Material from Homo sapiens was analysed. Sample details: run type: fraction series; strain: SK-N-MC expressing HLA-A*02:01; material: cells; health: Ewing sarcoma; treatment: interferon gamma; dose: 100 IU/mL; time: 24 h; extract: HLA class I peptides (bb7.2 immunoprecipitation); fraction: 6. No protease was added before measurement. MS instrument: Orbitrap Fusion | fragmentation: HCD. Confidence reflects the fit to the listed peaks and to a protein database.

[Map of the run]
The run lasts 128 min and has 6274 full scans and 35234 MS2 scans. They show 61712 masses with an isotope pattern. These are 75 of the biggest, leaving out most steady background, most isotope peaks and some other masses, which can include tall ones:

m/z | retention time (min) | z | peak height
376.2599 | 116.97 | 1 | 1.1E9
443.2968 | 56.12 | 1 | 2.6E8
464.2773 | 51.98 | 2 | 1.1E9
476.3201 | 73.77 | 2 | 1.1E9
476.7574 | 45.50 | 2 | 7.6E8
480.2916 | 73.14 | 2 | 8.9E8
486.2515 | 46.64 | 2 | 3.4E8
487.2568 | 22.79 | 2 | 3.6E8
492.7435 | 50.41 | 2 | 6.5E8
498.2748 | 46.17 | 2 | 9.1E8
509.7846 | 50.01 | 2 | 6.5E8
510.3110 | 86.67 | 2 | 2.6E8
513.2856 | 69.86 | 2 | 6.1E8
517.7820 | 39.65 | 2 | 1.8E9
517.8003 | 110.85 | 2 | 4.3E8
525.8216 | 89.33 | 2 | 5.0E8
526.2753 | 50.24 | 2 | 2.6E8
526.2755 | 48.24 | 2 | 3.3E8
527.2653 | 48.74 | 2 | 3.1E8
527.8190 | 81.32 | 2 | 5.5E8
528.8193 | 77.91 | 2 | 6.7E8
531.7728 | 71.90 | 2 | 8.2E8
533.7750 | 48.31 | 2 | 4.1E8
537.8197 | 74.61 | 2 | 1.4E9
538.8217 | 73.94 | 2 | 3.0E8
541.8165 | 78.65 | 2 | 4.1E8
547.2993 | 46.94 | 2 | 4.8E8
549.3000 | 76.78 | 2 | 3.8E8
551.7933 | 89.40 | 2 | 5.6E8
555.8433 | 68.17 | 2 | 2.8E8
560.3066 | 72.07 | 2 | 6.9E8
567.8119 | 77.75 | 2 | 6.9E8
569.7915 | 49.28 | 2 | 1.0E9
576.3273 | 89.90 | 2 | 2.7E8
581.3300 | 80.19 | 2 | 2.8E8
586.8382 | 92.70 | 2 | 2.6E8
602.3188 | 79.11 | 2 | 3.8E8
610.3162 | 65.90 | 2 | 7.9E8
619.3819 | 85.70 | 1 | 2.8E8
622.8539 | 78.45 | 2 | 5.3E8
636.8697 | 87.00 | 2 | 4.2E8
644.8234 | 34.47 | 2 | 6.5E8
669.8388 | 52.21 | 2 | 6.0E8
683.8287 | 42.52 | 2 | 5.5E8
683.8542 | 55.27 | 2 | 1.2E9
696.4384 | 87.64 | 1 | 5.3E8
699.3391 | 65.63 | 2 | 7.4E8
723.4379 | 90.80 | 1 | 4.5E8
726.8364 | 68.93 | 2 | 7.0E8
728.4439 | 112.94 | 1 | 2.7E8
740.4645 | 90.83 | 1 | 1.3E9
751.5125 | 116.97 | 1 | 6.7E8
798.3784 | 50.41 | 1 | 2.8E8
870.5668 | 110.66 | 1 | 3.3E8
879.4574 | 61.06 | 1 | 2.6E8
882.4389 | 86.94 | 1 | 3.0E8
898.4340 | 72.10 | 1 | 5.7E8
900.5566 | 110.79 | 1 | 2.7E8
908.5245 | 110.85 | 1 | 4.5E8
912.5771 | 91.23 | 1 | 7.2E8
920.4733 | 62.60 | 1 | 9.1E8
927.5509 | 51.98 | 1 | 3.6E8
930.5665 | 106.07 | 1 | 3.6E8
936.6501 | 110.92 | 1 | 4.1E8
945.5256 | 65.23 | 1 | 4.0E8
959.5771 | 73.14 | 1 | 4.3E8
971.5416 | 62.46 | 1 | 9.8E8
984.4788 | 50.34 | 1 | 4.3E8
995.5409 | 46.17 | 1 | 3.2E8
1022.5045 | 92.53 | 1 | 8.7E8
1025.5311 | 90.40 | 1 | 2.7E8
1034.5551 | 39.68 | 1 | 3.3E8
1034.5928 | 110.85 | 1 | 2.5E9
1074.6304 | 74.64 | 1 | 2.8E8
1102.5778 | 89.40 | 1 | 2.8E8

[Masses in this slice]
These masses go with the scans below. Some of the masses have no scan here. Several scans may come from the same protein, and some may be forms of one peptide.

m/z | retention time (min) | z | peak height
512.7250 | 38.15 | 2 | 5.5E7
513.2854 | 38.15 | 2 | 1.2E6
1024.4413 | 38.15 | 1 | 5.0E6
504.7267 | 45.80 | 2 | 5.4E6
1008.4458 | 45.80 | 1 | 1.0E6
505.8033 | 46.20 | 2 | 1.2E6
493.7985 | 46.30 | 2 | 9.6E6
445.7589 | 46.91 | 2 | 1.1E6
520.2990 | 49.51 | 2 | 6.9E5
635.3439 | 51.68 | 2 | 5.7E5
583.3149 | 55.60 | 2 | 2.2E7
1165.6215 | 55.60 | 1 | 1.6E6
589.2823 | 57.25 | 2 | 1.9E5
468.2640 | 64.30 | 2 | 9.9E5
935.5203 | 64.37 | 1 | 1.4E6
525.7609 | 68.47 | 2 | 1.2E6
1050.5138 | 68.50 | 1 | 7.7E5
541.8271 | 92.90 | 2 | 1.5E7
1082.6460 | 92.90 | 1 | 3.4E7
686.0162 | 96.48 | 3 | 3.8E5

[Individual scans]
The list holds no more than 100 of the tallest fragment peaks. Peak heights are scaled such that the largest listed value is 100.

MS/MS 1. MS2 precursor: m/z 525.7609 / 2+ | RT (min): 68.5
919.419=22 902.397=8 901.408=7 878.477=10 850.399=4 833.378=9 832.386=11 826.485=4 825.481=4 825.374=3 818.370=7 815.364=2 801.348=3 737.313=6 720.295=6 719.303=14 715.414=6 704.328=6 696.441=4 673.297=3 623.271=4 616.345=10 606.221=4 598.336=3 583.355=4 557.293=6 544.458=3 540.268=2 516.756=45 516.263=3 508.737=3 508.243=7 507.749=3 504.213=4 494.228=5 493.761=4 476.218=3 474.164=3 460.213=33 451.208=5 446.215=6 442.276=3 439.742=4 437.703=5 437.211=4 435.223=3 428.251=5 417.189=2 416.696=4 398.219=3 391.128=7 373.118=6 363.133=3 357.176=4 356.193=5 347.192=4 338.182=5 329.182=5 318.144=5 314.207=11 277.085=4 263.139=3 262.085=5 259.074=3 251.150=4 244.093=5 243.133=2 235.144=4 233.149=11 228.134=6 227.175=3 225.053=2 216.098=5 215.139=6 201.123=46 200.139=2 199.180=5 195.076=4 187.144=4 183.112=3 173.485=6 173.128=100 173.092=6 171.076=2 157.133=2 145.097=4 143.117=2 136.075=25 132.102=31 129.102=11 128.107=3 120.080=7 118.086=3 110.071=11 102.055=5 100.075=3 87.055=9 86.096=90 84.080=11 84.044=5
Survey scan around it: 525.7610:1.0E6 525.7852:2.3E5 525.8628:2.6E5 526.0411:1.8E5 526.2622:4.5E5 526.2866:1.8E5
Fragment matches: [(173.128, "a2"), (86.096, "Imm-L/I"), (201.123, "b2"), (516.756, "precursor-H2O 2+"), (132.102, "y1"), (919.419, "b8"), (719.303, "y6-H2O"), (832.386, "y7-H2O"), (233.149, "y2"), (314.207, "b3"), (87.055, "Imm-N"), (833.378, "y7-NH3"), (902.397, "b8-NH3"), (901.408, "b8-H2O"), (818.370, "b7"), (391.128, "internal NEM(ox)"), (557.293, "b5"), (228.134, "internal LN"), (737.313, "y6"), (704.328, "b6"), (373.118, "internal NEM(ox)-H2O"), (215.139, "y2-H2O"), (244.093, "internal NE"), (84.044, "Imm-E-H2O"), (216.098, "internal NT"), (199.180, "internal LL-CO"), (262.085, "internal M(ox)N"), (494.228, "y4"), (102.055, "Imm-E"), (329.182, "y3-H2O"), (428.251, "b4"), (493.761, "precursor-CH4SO 2+"), (850.399, "y7"), (347.192, "y3"), (357.176, "internal LNE"), (504.213, "internal LNEM(ox)"), (623.271, "y5"), (277.085, "internal EM(ox)"), (227.175, "internal LL"), (259.074, "internal EM(ox)-H2O"), (363.133, "internal M(ox)NT"), (476.218, "y4-H2O"), (183.112, "b2-H2O"), (801.348, "b7-NH3"), (200.139, "internal LN-CO"), (540.268, "b5-NH3")]
Interpretation: SLLNEM(ox)NTL
Probability correct: 99%
Could also be: none close
Source protein: Bestrophin-1 (BEST1, O76090)

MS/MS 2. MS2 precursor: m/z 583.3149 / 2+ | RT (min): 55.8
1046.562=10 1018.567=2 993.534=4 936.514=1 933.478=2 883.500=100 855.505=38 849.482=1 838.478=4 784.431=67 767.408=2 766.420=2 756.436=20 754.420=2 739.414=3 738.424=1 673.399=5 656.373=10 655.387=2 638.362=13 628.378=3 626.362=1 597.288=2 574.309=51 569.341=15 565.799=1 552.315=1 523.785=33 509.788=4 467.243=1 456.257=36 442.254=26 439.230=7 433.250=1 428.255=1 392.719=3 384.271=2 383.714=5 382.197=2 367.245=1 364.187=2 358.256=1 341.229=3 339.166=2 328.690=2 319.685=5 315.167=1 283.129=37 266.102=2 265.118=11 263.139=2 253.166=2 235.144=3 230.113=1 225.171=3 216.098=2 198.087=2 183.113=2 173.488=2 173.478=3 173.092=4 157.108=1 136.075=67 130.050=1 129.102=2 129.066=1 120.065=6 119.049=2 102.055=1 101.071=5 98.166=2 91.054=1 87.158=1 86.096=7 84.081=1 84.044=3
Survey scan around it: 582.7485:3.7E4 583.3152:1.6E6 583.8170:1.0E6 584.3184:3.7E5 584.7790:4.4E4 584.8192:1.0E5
Fragment matches: [(883.500, "b8"), (136.075, "Imm-Y"), (784.431, "b7"), (574.309, "precursor-H2O 2+"), (855.505, "a8"), (283.129, "y2"), (456.257, "b4"), (523.785, "b9 2+"), (442.254, "b8 2+"), (756.436, "a7"), (569.341, "b5"), (638.362, "b6-H2O"), (265.118, "y2-H2O"), (656.373, "b6"), (1046.562, "b9"), (439.230, "b4-NH3"), (86.096, "Imm-L/I"), (120.065, "y1"), (319.685, "b6-H2O 2+"), (101.071, "Imm-Q"), (383.714, "b7-H2O 2+"), (84.044, "Imm-Q-NH3"), (392.719, "b7 2+"), (235.144, "internal VY-CO"), (341.229, "b3"), (628.378, "a6"), (216.098, "internal SQ"), (364.187, "y3-H2O"), (328.690, "b6 2+"), (382.197, "y3"), (767.408, "b7-NH3"), (263.139, "internal VY"), (766.420, "b7-H2O"), (597.288, "y5"), (1018.567, "a9"), (198.087, "internal SQ-H2O"), (253.166, "b2-NH3"), (102.055, "y1-H2O"), (433.250, "b8-H2O 2+"), (552.315, "b5-NH3"), (315.167, "internal SQV")]
Interpretation: RIADISQVYT
Probability correct: 99%
Could also be: none close
Source protein: Proteasome subunit alpha type-6 (PSMA6, P60900)

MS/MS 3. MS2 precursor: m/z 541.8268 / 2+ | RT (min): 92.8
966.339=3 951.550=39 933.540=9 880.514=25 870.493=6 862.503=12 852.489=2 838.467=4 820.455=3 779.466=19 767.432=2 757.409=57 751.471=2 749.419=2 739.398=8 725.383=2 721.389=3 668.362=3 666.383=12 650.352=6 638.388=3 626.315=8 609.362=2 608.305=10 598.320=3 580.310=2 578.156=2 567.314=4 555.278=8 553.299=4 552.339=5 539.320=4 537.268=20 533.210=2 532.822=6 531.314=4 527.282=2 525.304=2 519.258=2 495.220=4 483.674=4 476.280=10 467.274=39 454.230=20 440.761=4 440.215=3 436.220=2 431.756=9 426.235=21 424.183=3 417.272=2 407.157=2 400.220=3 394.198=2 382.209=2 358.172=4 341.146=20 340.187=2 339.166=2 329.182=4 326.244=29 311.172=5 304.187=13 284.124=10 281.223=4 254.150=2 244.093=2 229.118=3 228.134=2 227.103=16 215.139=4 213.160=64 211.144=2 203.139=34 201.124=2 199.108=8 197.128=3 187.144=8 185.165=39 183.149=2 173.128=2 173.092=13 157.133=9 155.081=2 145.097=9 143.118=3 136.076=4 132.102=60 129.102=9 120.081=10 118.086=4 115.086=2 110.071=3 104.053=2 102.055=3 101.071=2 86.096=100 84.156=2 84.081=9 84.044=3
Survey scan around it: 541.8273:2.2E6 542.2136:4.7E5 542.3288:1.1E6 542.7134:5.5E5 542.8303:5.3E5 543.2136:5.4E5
Fragment matches: [(86.096, "Imm-L/I"), (213.160, "b2"), (132.102, "y1"), (757.409, "y8"), (951.550, "b10"), (185.165, "a2"), (203.139, "y2"), (326.244, "b3"), (880.514, "b9"), (341.146, "internal PEGG"), (454.230, "internal PEGGI"), (779.466, "b8"), (227.103, "internal PE"), (304.187, "y3"), (173.092, "internal TA"), (862.503, "b9-H2O"), (666.383, "b7"), (284.124, "internal PEG"), (933.540, "b10-H2O"), (145.097, "internal TA-CO"), (199.108, "internal PE-CO"), (187.144, "internal IT-CO"), (555.278, "internal PEGGIT"), (739.398, "y8-H2O"), (532.822, "precursor-H2O 2+"), (870.493, "y9"), (552.339, "b5"), (329.182, "internal GGIT"), (531.314, "y6"), (215.139, "internal IT"), (638.388, "a7"), (102.055, "Imm-E"), (84.044, "Imm-E-H2O"), (197.128, "internal IT-H2O"), (751.471, "a8"), (852.489, "y9-H2O"), (155.081, "internal TA-H2O"), (183.149, "internal LP-CO"), (609.362, "b6"), (211.144, "internal LP"), (417.272, "y4"), (228.134, "internal GGI"), (340.187, "internal LPE"), (244.093, "internal EGG")]
Interpretation: VLLPEGGITAI
Probability correct: 99%
Could also be: none close
Source protein: Probable RNA-binding protein 19 (RBM19, Q9Y4C8)

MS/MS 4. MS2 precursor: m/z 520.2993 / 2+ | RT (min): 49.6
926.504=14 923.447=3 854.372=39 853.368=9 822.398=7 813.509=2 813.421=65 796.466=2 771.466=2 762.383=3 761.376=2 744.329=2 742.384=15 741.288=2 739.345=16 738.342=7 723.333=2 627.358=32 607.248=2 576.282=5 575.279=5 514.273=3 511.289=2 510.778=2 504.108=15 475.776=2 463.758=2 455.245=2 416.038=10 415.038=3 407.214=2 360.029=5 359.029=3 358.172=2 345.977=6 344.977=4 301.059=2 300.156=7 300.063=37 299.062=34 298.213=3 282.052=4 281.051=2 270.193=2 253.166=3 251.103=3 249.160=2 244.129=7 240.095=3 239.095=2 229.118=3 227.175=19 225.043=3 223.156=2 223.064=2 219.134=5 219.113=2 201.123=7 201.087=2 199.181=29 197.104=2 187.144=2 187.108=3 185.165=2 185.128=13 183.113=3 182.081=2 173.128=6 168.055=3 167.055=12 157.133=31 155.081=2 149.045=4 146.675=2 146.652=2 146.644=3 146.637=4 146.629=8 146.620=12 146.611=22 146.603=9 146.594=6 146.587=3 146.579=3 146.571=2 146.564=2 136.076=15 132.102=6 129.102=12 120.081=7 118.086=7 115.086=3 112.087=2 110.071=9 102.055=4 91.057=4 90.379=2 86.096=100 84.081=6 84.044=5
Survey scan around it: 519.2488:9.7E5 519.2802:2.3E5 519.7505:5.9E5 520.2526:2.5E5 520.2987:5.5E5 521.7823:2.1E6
Fragment matches: [(86.096, "Imm-L/I"), (813.421, "y9"), (627.358, "y7"), (199.181, "a2"), (227.175, "b2"), (742.384, "y8"), (926.504, "y10"), (244.129, "y3"), (514.273, "y6"), (298.213, "b3"), (796.466, "b8"), (511.289, "precursor-H2O 2+"), (475.776, "b10 2+"), (407.214, "y9 2+"), (455.245, "y10-NH3 2+"), (463.758, "y10 2+"), (358.172, "y5"), (112.087, "Imm-R-NH3")]
Interpretation: ILADLRGGPGA
Probability correct: 99%
Could also be: none close
Source protein: Krueppel-like factor 16 (KLF16, Q9BXK1)
Probable co-eluting peptide: ALDYGRDDL, charge 2, m/z 519.25; its peaks: y1 132.102, b2 185.128, b3 300.156, y5 575.279, y6 738.342, y7 853.368

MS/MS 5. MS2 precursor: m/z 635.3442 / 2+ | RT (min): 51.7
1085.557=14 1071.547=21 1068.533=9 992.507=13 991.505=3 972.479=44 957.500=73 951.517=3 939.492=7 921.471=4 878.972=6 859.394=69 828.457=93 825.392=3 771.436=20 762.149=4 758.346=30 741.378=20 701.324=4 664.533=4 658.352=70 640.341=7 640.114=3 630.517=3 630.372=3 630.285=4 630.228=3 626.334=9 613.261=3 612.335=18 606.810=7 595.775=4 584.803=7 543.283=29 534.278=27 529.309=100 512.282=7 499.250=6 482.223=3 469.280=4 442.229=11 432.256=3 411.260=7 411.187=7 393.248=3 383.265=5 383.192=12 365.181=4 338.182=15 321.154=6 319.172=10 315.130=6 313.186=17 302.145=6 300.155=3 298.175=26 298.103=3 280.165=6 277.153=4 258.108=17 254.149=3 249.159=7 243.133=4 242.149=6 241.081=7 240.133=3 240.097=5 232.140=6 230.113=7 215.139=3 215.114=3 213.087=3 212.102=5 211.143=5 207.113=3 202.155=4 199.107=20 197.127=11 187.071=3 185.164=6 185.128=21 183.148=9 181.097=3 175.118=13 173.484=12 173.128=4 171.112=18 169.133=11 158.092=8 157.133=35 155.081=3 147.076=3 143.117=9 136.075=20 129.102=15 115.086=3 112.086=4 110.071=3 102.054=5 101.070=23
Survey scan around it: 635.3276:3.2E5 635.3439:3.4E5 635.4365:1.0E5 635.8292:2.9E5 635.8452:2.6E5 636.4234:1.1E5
Fragment matches: [(529.309, "y5"), (828.457, "y8"), (957.500, "y9"), (658.352, "y6"), (157.133, "a2"), (543.283, "y10 2+"), (534.278, "y10-H2O 2+"), (298.175, "internal PLS"), (101.070, "Imm-Q"), (185.128, "b2"), (771.436, "y7"), (741.378, "b7"), (171.112, "internal GI"), (612.335, "b6"), (258.108, "internal QE"), (313.186, "b3"), (1085.557, "y10"), (175.118, "y1"), (442.229, "b4"), (319.172, "y3"), (183.148, "internal PL-CO"), (1068.533, "y10-NH3"), (626.334, "precursor-H2O 2+"), (143.117, "internal GI-CO"), (158.092, "y1-NH3"), (512.282, "y5-NH3"), (939.492, "y9-H2O"), (640.341, "y6-H2O"), (230.113, "internal QE-CO"), (499.250, "b5"), (232.140, "y2"), (315.130, "internal QEG"), (242.149, "internal LQ"), (280.165, "internal PLS-H2O"), (302.145, "y3-NH3"), (240.097, "internal QE-H2O"), (211.143, "internal PL"), (102.054, "Imm-E"), (112.086, "Imm-R-NH3"), (243.133, "internal IE"), (432.256, "y4"), (215.139, "internal IE-CO"), (482.223, "b5-NH3"), (187.071, "internal EG"), (951.517, "b9"), (300.155, "internal EGI"), (215.114, "y2-NH3")]
Interpretation: ALQEGIEPLSGR
Probability correct: 99%
Could also be: none close
Source protein: Dehydrogenase/reductase SDR family member 13 (DHRS13, Q6UX07)

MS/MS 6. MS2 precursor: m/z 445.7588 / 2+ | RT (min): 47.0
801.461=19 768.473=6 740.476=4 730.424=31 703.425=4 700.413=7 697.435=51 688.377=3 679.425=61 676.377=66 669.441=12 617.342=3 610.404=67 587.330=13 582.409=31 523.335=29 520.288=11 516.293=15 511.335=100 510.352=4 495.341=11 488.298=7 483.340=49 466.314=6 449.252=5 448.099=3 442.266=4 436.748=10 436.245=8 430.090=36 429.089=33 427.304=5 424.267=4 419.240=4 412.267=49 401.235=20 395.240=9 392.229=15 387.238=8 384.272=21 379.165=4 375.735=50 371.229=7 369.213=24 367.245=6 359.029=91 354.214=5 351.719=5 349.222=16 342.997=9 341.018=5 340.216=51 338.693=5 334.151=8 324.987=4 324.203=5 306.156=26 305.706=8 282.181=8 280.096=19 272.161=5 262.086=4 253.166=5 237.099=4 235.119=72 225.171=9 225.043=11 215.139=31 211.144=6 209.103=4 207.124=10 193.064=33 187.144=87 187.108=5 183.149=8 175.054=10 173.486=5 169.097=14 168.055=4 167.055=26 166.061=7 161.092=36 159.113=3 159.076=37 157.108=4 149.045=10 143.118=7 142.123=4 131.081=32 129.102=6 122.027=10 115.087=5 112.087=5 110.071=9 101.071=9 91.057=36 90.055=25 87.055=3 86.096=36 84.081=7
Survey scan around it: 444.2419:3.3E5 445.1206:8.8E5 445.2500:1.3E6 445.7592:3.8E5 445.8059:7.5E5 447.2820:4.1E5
Fragment matches: [(187.144, "a2"), (676.377, "y7"), (161.092, "y2"), (86.096, "Imm-L/I"), (215.139, "b2"), (730.424, "b7"), (306.156, "internal PHA"), (90.055, "y1"), (401.235, "b8 2+"), (801.461, "b8"), (516.293, "internal PHAPL"), (392.229, "b8-H2O 2+"), (587.330, "internal PHAPLA"), (520.288, "b5"), (110.071, "Imm-H"), (282.181, "internal APL"), (371.229, "y4"), (338.693, "y7 2+"), (449.252, "b4"), (419.240, "internal LPHA"), (442.266, "y5"), (617.342, "b6")]
Interpretation: TLPHAPLAA
Probability correct: 99%
Could also be: none close
Source protein: Inositol 1,4,5-trisphosphate receptor-interacting protein-like 1 (ITPRIPL1, Q6GPH6)

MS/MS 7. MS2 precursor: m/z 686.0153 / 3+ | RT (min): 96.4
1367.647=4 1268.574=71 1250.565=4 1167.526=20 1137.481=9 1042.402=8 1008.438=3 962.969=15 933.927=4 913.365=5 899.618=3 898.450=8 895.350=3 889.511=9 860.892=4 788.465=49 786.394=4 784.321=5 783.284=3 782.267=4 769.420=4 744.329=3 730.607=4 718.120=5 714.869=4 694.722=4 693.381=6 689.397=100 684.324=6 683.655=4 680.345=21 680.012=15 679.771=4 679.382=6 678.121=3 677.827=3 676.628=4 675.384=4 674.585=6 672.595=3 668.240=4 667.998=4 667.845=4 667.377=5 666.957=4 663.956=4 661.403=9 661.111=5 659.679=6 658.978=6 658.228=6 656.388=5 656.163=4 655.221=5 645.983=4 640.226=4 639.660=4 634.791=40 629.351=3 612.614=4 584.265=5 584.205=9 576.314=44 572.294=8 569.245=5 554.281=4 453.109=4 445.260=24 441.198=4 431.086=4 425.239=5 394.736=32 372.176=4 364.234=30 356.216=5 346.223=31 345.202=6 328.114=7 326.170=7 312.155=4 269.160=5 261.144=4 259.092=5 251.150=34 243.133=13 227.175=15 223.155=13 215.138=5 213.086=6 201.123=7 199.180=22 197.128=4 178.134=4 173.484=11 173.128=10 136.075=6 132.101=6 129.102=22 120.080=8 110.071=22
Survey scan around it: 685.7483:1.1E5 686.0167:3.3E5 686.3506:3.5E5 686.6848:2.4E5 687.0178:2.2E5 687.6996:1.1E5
Fragment matches: none
Interpretation: unassigned

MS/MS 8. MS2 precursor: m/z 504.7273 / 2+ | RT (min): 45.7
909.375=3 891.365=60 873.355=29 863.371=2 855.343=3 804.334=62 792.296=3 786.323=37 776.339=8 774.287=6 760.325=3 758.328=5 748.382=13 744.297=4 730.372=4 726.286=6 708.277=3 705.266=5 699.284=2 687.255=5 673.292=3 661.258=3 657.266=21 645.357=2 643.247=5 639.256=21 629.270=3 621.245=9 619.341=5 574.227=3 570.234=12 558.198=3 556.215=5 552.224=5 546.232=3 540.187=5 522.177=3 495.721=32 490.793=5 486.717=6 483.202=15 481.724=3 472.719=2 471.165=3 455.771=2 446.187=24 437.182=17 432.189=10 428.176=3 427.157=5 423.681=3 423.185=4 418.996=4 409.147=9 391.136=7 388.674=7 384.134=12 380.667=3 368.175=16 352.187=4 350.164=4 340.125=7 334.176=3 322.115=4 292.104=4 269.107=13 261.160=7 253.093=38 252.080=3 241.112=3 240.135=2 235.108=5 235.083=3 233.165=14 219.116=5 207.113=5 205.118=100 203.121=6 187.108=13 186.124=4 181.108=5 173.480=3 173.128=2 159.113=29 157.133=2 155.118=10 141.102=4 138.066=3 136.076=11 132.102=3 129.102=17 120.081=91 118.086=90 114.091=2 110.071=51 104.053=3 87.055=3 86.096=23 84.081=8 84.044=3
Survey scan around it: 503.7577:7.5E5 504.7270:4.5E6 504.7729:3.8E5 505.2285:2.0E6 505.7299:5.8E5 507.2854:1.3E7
Fragment matches: [(205.118, "y2"), (120.081, "Imm-F"), (118.086, "y1"), (804.334, "b7"), (891.365, "b8"), (110.071, "Imm-H"), (253.093, "internal HD"), (786.323, "b7-H2O"), (495.721, "precursor-H2O 2+"), (873.355, "b8-H2O"), (446.187, "b8 2+"), (657.266, "b6"), (639.256, "b6-H2O"), (437.182, "b8-H2O 2+"), (368.175, "b3"), (483.202, "b4"), (269.107, "internal MH"), (187.108, "y2-H2O"), (570.234, "b5"), (384.134, "internal MHD"), (776.339, "a7"), (340.125, "internal HDS"), (203.121, "a2"), (235.108, "internal SF"), (207.113, "internal SF-CO"), (552.224, "b5-H2O"), (427.157, "internal HDSS"), (322.115, "internal HDS-H2O"), (350.164, "b3-H2O"), (352.187, "y3"), (471.165, "internal MHDS"), (629.270, "a6"), (760.325, "y7-H2O"), (380.667, "y7-H2O 2+"), (909.375, "y8"), (104.053, "Imm-M"), (334.176, "y3-H2O"), (241.112, "internal MH-CO"), (863.371, "a8")]
Interpretation: VMHDSSFSV
Probability correct: 99%
Could also be: none close
Source protein: Activity-dependent neuroprotector homeobox protein 2 (ADNP2, Q6IQ32)

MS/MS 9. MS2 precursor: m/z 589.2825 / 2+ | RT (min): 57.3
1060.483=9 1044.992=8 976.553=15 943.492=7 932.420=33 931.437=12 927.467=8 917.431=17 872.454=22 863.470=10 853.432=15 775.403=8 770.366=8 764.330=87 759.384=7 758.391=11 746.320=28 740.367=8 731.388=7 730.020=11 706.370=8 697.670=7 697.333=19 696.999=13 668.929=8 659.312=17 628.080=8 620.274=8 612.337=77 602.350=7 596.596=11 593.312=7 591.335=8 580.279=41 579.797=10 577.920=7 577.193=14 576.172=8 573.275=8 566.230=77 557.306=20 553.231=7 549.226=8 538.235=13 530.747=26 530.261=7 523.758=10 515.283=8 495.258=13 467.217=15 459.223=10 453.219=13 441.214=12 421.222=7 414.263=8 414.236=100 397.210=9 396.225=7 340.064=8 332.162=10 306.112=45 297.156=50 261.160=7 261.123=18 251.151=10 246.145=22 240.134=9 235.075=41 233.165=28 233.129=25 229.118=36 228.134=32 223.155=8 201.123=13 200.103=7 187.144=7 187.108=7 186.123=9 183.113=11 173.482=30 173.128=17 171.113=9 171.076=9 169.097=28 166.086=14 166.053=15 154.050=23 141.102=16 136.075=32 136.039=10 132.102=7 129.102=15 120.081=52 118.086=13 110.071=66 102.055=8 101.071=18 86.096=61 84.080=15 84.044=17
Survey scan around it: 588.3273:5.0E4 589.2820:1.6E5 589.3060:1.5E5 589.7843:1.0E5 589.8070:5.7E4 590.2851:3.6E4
Fragment matches: [(414.236, "y4"), (764.330, "b7"), (612.337, "y6"), (566.230, "b5"), (297.156, "internal PAQ"), (306.112, "b3"), (580.279, "precursor-H2O 2+"), (235.075, "b2"), (229.118, "y2-NH3"), (932.420, "b9"), (228.134, "y2-H2O"), (136.075, "Imm-Y"), (746.320, "b7-H2O"), (246.145, "y2"), (872.454, "y8"), (101.071, "Imm-Q"), (84.044, "Imm-Q-NH3"), (495.258, "internal PTPAQ"), (118.086, "y1"), (538.235, "a5"), (332.162, "internal APY"), (459.223, "internal PYPT"), (397.210, "y4-NH3"), (1060.483, "b10"), (171.076, "b2-CH4SO"), (515.283, "y5"), (775.403, "y7"), (396.225, "y4-H2O"), (943.492, "y9")]
Interpretation: SM(ox)APYPTPAQV
Probability correct: 99%
Could also be: none close
Source protein: Paired box protein Pax-9 (PAX9, P55771)

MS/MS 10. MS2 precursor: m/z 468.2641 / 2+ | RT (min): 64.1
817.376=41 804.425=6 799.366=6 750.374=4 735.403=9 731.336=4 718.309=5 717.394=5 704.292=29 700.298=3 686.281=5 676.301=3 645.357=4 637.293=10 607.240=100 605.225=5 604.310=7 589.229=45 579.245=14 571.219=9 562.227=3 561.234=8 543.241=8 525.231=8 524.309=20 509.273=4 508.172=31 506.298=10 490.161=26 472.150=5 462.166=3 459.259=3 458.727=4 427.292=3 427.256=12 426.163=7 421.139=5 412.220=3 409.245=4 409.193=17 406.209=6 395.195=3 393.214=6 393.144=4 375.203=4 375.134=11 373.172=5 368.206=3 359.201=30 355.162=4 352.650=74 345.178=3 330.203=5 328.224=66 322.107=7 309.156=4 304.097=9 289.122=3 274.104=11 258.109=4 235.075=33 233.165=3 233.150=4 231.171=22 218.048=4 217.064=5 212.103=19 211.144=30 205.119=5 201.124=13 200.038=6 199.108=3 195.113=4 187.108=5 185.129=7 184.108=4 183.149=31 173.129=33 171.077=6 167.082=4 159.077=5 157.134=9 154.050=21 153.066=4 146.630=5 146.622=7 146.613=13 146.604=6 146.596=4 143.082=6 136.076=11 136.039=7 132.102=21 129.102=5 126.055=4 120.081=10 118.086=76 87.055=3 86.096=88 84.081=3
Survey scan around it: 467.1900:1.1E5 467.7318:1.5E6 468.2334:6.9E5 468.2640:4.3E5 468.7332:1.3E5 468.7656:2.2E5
Fragment matches: [(86.096, "Imm-L/I"), (173.129, "a2"), (132.102, "y1"), (524.309, "y5"), (201.124, "b2"), (427.256, "y4"), (506.298, "y5-H2O"), (735.403, "y7"), (804.425, "b8"), (330.203, "y3"), (717.394, "y7-H2O"), (233.150, "y2"), (409.245, "y4-H2O"), (509.273, "b5"), (459.259, "precursor-H2O 2+"), (412.220, "b4"), (87.055, "Imm-N"), (395.195, "b4-NH3")]
Interpretation: SLPNPPPTI
Probability correct: 99%
Could also be: none close
Source protein: Diacylglycerol kinase delta (DGKD, Q16760)
Probable co-eluting peptide: SM(ox)SADVPLV, charge 2, m/z 467.73; its peaks: y1 118.086, y2 231.171, b2 235.075, b3 322.107, y3 328.224, b4 393.144, y4 427.292, b5 508.172, b6 607.240, b7 704.292, b8 817.376

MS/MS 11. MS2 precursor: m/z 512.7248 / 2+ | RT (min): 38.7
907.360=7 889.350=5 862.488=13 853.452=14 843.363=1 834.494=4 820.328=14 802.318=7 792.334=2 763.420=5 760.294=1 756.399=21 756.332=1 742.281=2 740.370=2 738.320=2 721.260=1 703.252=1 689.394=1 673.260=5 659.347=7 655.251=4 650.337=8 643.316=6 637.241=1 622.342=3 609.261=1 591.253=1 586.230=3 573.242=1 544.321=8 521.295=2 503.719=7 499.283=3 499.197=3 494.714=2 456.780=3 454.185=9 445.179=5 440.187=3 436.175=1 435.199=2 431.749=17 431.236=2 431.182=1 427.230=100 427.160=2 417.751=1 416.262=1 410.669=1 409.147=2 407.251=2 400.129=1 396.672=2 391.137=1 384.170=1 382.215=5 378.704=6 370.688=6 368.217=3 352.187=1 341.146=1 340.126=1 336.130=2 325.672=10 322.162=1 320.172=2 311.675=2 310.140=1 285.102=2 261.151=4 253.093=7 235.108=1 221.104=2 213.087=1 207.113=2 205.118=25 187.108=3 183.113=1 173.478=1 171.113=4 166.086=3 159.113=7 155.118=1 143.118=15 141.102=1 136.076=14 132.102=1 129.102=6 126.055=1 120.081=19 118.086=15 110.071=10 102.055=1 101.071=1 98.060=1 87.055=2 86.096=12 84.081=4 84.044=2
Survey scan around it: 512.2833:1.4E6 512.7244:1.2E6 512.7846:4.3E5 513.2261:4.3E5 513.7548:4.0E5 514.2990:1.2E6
Relative to scan 8, the neutral mass is about 15.99 Da heavier. The peaks in common include scan 8's y1, y2 and y3. Shifted by that mass: scan 8's b3 to 384.170, b4 to 499.197, b5 to 586.230, b6 to 673.260, b7 to 820.328.
Fragment matches: [(205.118, "y2"), (120.081, "Imm-F"), (118.086, "y1"), (820.328, "b7"), (110.071, "Imm-H"), (454.185, "b8 2+"), (503.719, "precursor-H2O 2+"), (907.360, "b8"), (802.318, "b7-H2O"), (673.260, "b6"), (445.179, "b8-H2O 2+"), (889.350, "b8-H2O"), (655.251, "b6-H2O"), (586.230, "b5"), (499.197, "b4"), (187.108, "y2-H2O"), (792.334, "a7"), (320.172, "b3-CH4SO"), (427.160, "internal HDSS"), (435.199, "b4-CH4SO"), (340.126, "internal HDS"), (756.332, "b7-CH4SO"), (183.113, "b2-CH4SO"), (384.170, "b3"), (400.129, "internal M(ox)HD"), (843.363, "b8-CH4SO"), (609.261, "b6-CH4SO"), (410.669, "b7 2+"), (352.187, "y3")]
Interpretation: VM(ox)HDSSFSV
Probability correct: 99%
Could also be: none close
Source protein: Activity-dependent neuroprotector homeobox protein 2 (ADNP2, Q6IQ32)

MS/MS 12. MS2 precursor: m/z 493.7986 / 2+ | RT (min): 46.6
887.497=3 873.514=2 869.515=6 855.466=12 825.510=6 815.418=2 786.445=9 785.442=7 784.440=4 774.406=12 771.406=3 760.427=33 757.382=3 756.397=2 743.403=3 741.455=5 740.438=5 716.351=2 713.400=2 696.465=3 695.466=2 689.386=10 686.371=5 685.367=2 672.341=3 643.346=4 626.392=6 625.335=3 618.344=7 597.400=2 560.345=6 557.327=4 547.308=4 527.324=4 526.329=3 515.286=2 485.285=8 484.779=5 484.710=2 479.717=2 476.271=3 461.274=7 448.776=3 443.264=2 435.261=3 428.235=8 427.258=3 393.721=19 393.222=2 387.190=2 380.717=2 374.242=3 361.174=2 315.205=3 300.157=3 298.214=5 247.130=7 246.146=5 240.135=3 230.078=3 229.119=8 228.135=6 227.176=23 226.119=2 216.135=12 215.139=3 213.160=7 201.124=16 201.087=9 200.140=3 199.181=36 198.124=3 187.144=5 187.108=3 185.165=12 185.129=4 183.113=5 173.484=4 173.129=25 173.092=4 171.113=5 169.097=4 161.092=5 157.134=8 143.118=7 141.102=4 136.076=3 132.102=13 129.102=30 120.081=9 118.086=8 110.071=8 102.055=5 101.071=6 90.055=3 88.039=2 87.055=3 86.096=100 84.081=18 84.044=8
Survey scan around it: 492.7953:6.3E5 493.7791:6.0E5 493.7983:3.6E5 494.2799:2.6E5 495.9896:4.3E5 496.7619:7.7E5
Fragment matches: [(86.096, "Imm-L/I"), (199.181, "a2"), (760.427, "y7"), (227.176, "b2"), (84.081, "Imm-K-NH3"), (689.386, "y6"), (84.044, "Imm-E-H2O"), (229.119, "y2-NH3"), (118.086, "y1"), (485.285, "precursor-NH3 2+"), (461.274, "y4"), (560.345, "y5"), (101.071, "Imm-Q"), (228.135, "y2-H2O"), (869.515, "b8"), (741.455, "b7"), (102.055, "Imm-E"), (298.214, "b3"), (246.146, "y2"), (427.258, "b4"), (374.242, "y3"), (435.261, "b8 2+"), (315.205, "internal VSK"), (526.329, "b5"), (743.403, "y7-NH3"), (300.157, "internal AEV"), (387.190, "internal AEVS"), (873.514, "y8"), (380.717, "y7 2+"), (443.264, "y4-H2O")]
Interpretation: LLAEVSKQV
Probability correct: 99%
Could also be: none close
Source protein: Activity-regulated cytoskeleton-associated protein (ARC, Q7LC44)

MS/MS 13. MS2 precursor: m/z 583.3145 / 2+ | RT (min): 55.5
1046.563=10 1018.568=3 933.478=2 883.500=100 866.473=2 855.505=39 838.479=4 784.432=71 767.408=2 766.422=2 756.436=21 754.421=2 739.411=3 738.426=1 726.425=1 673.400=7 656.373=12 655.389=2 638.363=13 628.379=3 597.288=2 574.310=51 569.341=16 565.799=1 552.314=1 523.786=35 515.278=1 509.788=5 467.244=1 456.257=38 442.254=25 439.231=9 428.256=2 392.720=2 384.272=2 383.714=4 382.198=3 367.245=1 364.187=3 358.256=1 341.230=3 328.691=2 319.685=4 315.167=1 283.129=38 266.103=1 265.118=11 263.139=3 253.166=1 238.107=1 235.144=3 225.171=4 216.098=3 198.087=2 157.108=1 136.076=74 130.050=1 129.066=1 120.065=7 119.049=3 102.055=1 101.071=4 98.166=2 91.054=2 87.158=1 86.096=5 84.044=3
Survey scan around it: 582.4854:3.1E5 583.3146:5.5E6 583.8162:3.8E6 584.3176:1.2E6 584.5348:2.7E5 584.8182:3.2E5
Same precursor as scan 2 and at about the same time. Shared peaks include that scan's b8, b8 2+, b9, b9 2+, y1, y2, y3 and y5.
Fragment matches: [(883.500, "b8"), (136.076, "Imm-Y"), (784.432, "b7"), (574.310, "precursor-H2O 2+"), (855.505, "a8"), (456.257, "b4"), (283.129, "y2"), (523.786, "b9 2+"), (442.254, "b8 2+"), (756.436, "a7"), (569.341, "b5"), (638.363, "b6-H2O"), (656.373, "b6"), (265.118, "y2-H2O"), (1046.563, "b9"), (439.231, "b4-NH3"), (120.065, "y1"), (86.096, "Imm-L/I"), (101.071, "Imm-Q"), (319.685, "b6-H2O 2+"), (383.714, "b7-H2O 2+"), (235.144, "internal VY-CO"), (84.044, "Imm-Q-NH3"), (341.230, "b3"), (1018.568, "a9"), (364.187, "y3-H2O"), (216.098, "internal SQ"), (263.139, "internal VY"), (628.379, "a6"), (382.198, "y3"), (198.087, "internal SQ-H2O"), (392.720, "b7 2+"), (767.408, "b7-NH3"), (597.288, "y5"), (766.422, "b7-H2O"), (328.691, "b6 2+"), (866.473, "b8-NH3"), (552.314, "b5-NH3"), (102.055, "y1-H2O"), (253.166, "b2-NH3"), (315.167, "internal SQV")]
Interpretation: RIADISQVYT
Probability correct: 99%
Could also be: none close
Source protein: Proteasome subunit alpha type-6 (PSMA6, P60900)

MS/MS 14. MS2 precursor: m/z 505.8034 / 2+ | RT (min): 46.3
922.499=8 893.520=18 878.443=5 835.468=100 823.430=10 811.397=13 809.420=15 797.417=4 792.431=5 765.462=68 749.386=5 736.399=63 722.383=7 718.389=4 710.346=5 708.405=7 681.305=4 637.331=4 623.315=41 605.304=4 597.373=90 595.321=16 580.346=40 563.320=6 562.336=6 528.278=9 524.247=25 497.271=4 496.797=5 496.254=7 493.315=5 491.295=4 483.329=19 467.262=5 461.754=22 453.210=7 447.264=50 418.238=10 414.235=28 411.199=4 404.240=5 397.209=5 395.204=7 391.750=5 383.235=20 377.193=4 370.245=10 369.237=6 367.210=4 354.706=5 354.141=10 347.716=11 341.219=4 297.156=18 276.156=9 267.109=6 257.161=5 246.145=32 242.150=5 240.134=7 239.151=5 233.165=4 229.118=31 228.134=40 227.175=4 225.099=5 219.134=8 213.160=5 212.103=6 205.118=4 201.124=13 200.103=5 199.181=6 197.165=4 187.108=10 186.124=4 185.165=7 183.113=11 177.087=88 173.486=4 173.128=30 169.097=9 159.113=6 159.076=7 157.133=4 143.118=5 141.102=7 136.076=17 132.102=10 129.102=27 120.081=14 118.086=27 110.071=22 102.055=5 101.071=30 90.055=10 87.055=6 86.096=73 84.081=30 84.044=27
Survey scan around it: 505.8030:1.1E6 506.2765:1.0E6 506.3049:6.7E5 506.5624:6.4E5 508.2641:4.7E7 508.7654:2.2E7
Fragment matches: [(597.373, "b5"), (86.096, "Imm-L/I"), (765.462, "b7"), (447.264, "b8 2+"), (228.134, "y2-H2O"), (580.346, "b5-NH3"), (246.145, "y2"), (229.118, "y2-NH3"), (101.071, "Imm-Q"), (84.081, "Imm-K-NH3"), (414.235, "y4"), (118.086, "y1"), (84.044, "Imm-Q-NH3"), (383.235, "b7 2+"), (483.329, "b4"), (893.520, "b8"), (297.156, "internal PAQ"), (347.716, "b6 2+"), (370.245, "b3"), (528.278, "y5"), (240.134, "b2-NH3"), (87.055, "Imm-N"), (397.209, "y4-NH3"), (257.161, "b2"), (239.151, "b2-H2O"), (496.797, "precursor-H2O 2+"), (233.165, "b4-H2O 2+"), (341.219, "internal LLN"), (411.199, "internal NPAQ")]
Interpretation: KQLLNPAQV
Probability correct: 99%
Could also be: none close
Source protein: Diacylglycerol kinase delta (DGKD, Q16760) (or a close relative)

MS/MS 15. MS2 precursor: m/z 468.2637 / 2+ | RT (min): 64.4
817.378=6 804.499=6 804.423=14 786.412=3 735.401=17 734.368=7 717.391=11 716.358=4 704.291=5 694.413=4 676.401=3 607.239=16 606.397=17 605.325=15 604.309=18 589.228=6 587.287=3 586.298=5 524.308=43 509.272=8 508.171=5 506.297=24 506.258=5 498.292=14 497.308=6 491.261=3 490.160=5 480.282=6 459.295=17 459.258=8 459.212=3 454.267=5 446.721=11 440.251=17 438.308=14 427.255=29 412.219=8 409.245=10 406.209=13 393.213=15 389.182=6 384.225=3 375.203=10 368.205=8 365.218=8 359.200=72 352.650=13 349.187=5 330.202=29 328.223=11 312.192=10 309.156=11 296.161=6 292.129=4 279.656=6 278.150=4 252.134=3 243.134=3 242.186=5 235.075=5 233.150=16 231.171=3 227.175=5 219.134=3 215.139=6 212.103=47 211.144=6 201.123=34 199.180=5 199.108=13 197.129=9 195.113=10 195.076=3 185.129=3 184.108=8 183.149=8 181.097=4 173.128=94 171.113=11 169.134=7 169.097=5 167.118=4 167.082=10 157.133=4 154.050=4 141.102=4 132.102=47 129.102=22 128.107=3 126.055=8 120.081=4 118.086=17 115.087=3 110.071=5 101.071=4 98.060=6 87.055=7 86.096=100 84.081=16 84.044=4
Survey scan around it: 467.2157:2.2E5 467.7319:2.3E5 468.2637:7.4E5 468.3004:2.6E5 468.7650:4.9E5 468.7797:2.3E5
The same precursor as scan 10 and at about the same time. Recurring here: scan 10's b5, b8, y1, y2, y3, y4, y5 and y7.
Fragment matches: [(86.096, "Imm-L/I"), (173.128, "a2"), (212.103, "internal PN"), (132.102, "y1"), (524.308, "y5"), (201.123, "b2"), (427.255, "y4"), (330.202, "y3"), (506.297, "y5-H2O"), (604.309, "internal PNPPPT"), (735.401, "y7"), (233.150, "y2"), (393.213, "internal PPPT"), (804.423, "b8"), (406.209, "internal PNPP"), (199.108, "internal PT"), (309.156, "internal PNP"), (717.391, "y7-H2O"), (171.113, "internal PT-CO"), (195.113, "internal PP"), (409.245, "y4-H2O"), (312.192, "y3-H2O"), (184.108, "internal PN-CO"), (183.149, "internal LP-CO"), (412.219, "b4"), (459.258, "precursor-H2O 2+"), (509.272, "b5"), (87.055, "Imm-N"), (211.144, "internal LP"), (296.161, "internal PPT"), (215.139, "y2-H2O"), (167.118, "internal PP-CO"), (278.150, "internal PPT-H2O"), (181.097, "internal PT-H2O"), (384.225, "a4"), (786.412, "b8-H2O"), (491.261, "b5-H2O")]
Interpretation: SLPNPPPTI
Probability correct: 99%
Could also be: none close
Source protein: Diacylglycerol kinase delta (DGKD, Q16760)
Probable co-eluting peptide: SM(ox)SADVPLV, charge 2, m/z 467.73; its peaks: y1 118.086, y2 231.171, b2 235.075, y3 328.223, b5 508.171, b6 607.239, b7 704.291, b8 817.378

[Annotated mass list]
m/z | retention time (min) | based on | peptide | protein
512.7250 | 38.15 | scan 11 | VM(ox)HDSSFSV | ADNP2
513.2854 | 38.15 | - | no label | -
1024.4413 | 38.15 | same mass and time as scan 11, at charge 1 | VM(ox)HDSSFSV | ADNP2
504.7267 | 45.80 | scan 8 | VMHDSSFSV | ADNP2
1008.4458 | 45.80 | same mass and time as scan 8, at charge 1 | VMHDSSFSV | ADNP2
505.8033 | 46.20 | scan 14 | KQLLNPAQV | DGKD (or a close relative)
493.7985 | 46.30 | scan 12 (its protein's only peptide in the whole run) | LLAEVSKQV | ARC (rests on one peptide)
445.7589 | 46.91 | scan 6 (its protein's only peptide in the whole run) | TLPHAPLAA | ITPRIPL1 (rests on one peptide)
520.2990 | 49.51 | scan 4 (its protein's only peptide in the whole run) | ILADLRGGPGA | KLF16 (rests on one peptide)
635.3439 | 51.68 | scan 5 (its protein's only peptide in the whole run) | ALQEGIEPLSGR | DHRS13 (rests on one peptide)
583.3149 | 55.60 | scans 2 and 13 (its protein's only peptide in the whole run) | RIADISQVYT | PSMA6 (rests on one peptide)
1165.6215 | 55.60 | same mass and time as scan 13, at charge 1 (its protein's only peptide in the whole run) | RIADISQVYT | PSMA6 (rests on one peptide)
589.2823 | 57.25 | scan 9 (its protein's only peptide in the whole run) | SM(ox)APYPTPAQV | PAX9 (rests on one peptide)
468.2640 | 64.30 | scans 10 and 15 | SLPNPPPTI | DGKD
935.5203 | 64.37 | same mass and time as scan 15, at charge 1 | SLPNPPPTI | DGKD
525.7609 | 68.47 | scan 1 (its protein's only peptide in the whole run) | SLLNEM(ox)NTL | BEST1 (rests on one peptide)
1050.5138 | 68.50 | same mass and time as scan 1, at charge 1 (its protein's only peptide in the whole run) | SLLNEM(ox)NTL | BEST1 (rests on one peptide)
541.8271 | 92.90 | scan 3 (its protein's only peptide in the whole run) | VLLPEGGITAI | RBM19 (rests on one peptide)
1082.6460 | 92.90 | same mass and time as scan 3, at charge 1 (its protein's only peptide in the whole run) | VLLPEGGITAI | RBM19 (rests on one peptide)
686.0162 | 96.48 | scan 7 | no label | -

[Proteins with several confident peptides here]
- Scans 10, 14 and 15: 2 peptides of Diacylglycerol kinase delta (DGKD, Q16760). These scans cover residues 343-351 and 562-570 of its 1214 residues. 1 of the peptides could also come from a close relative.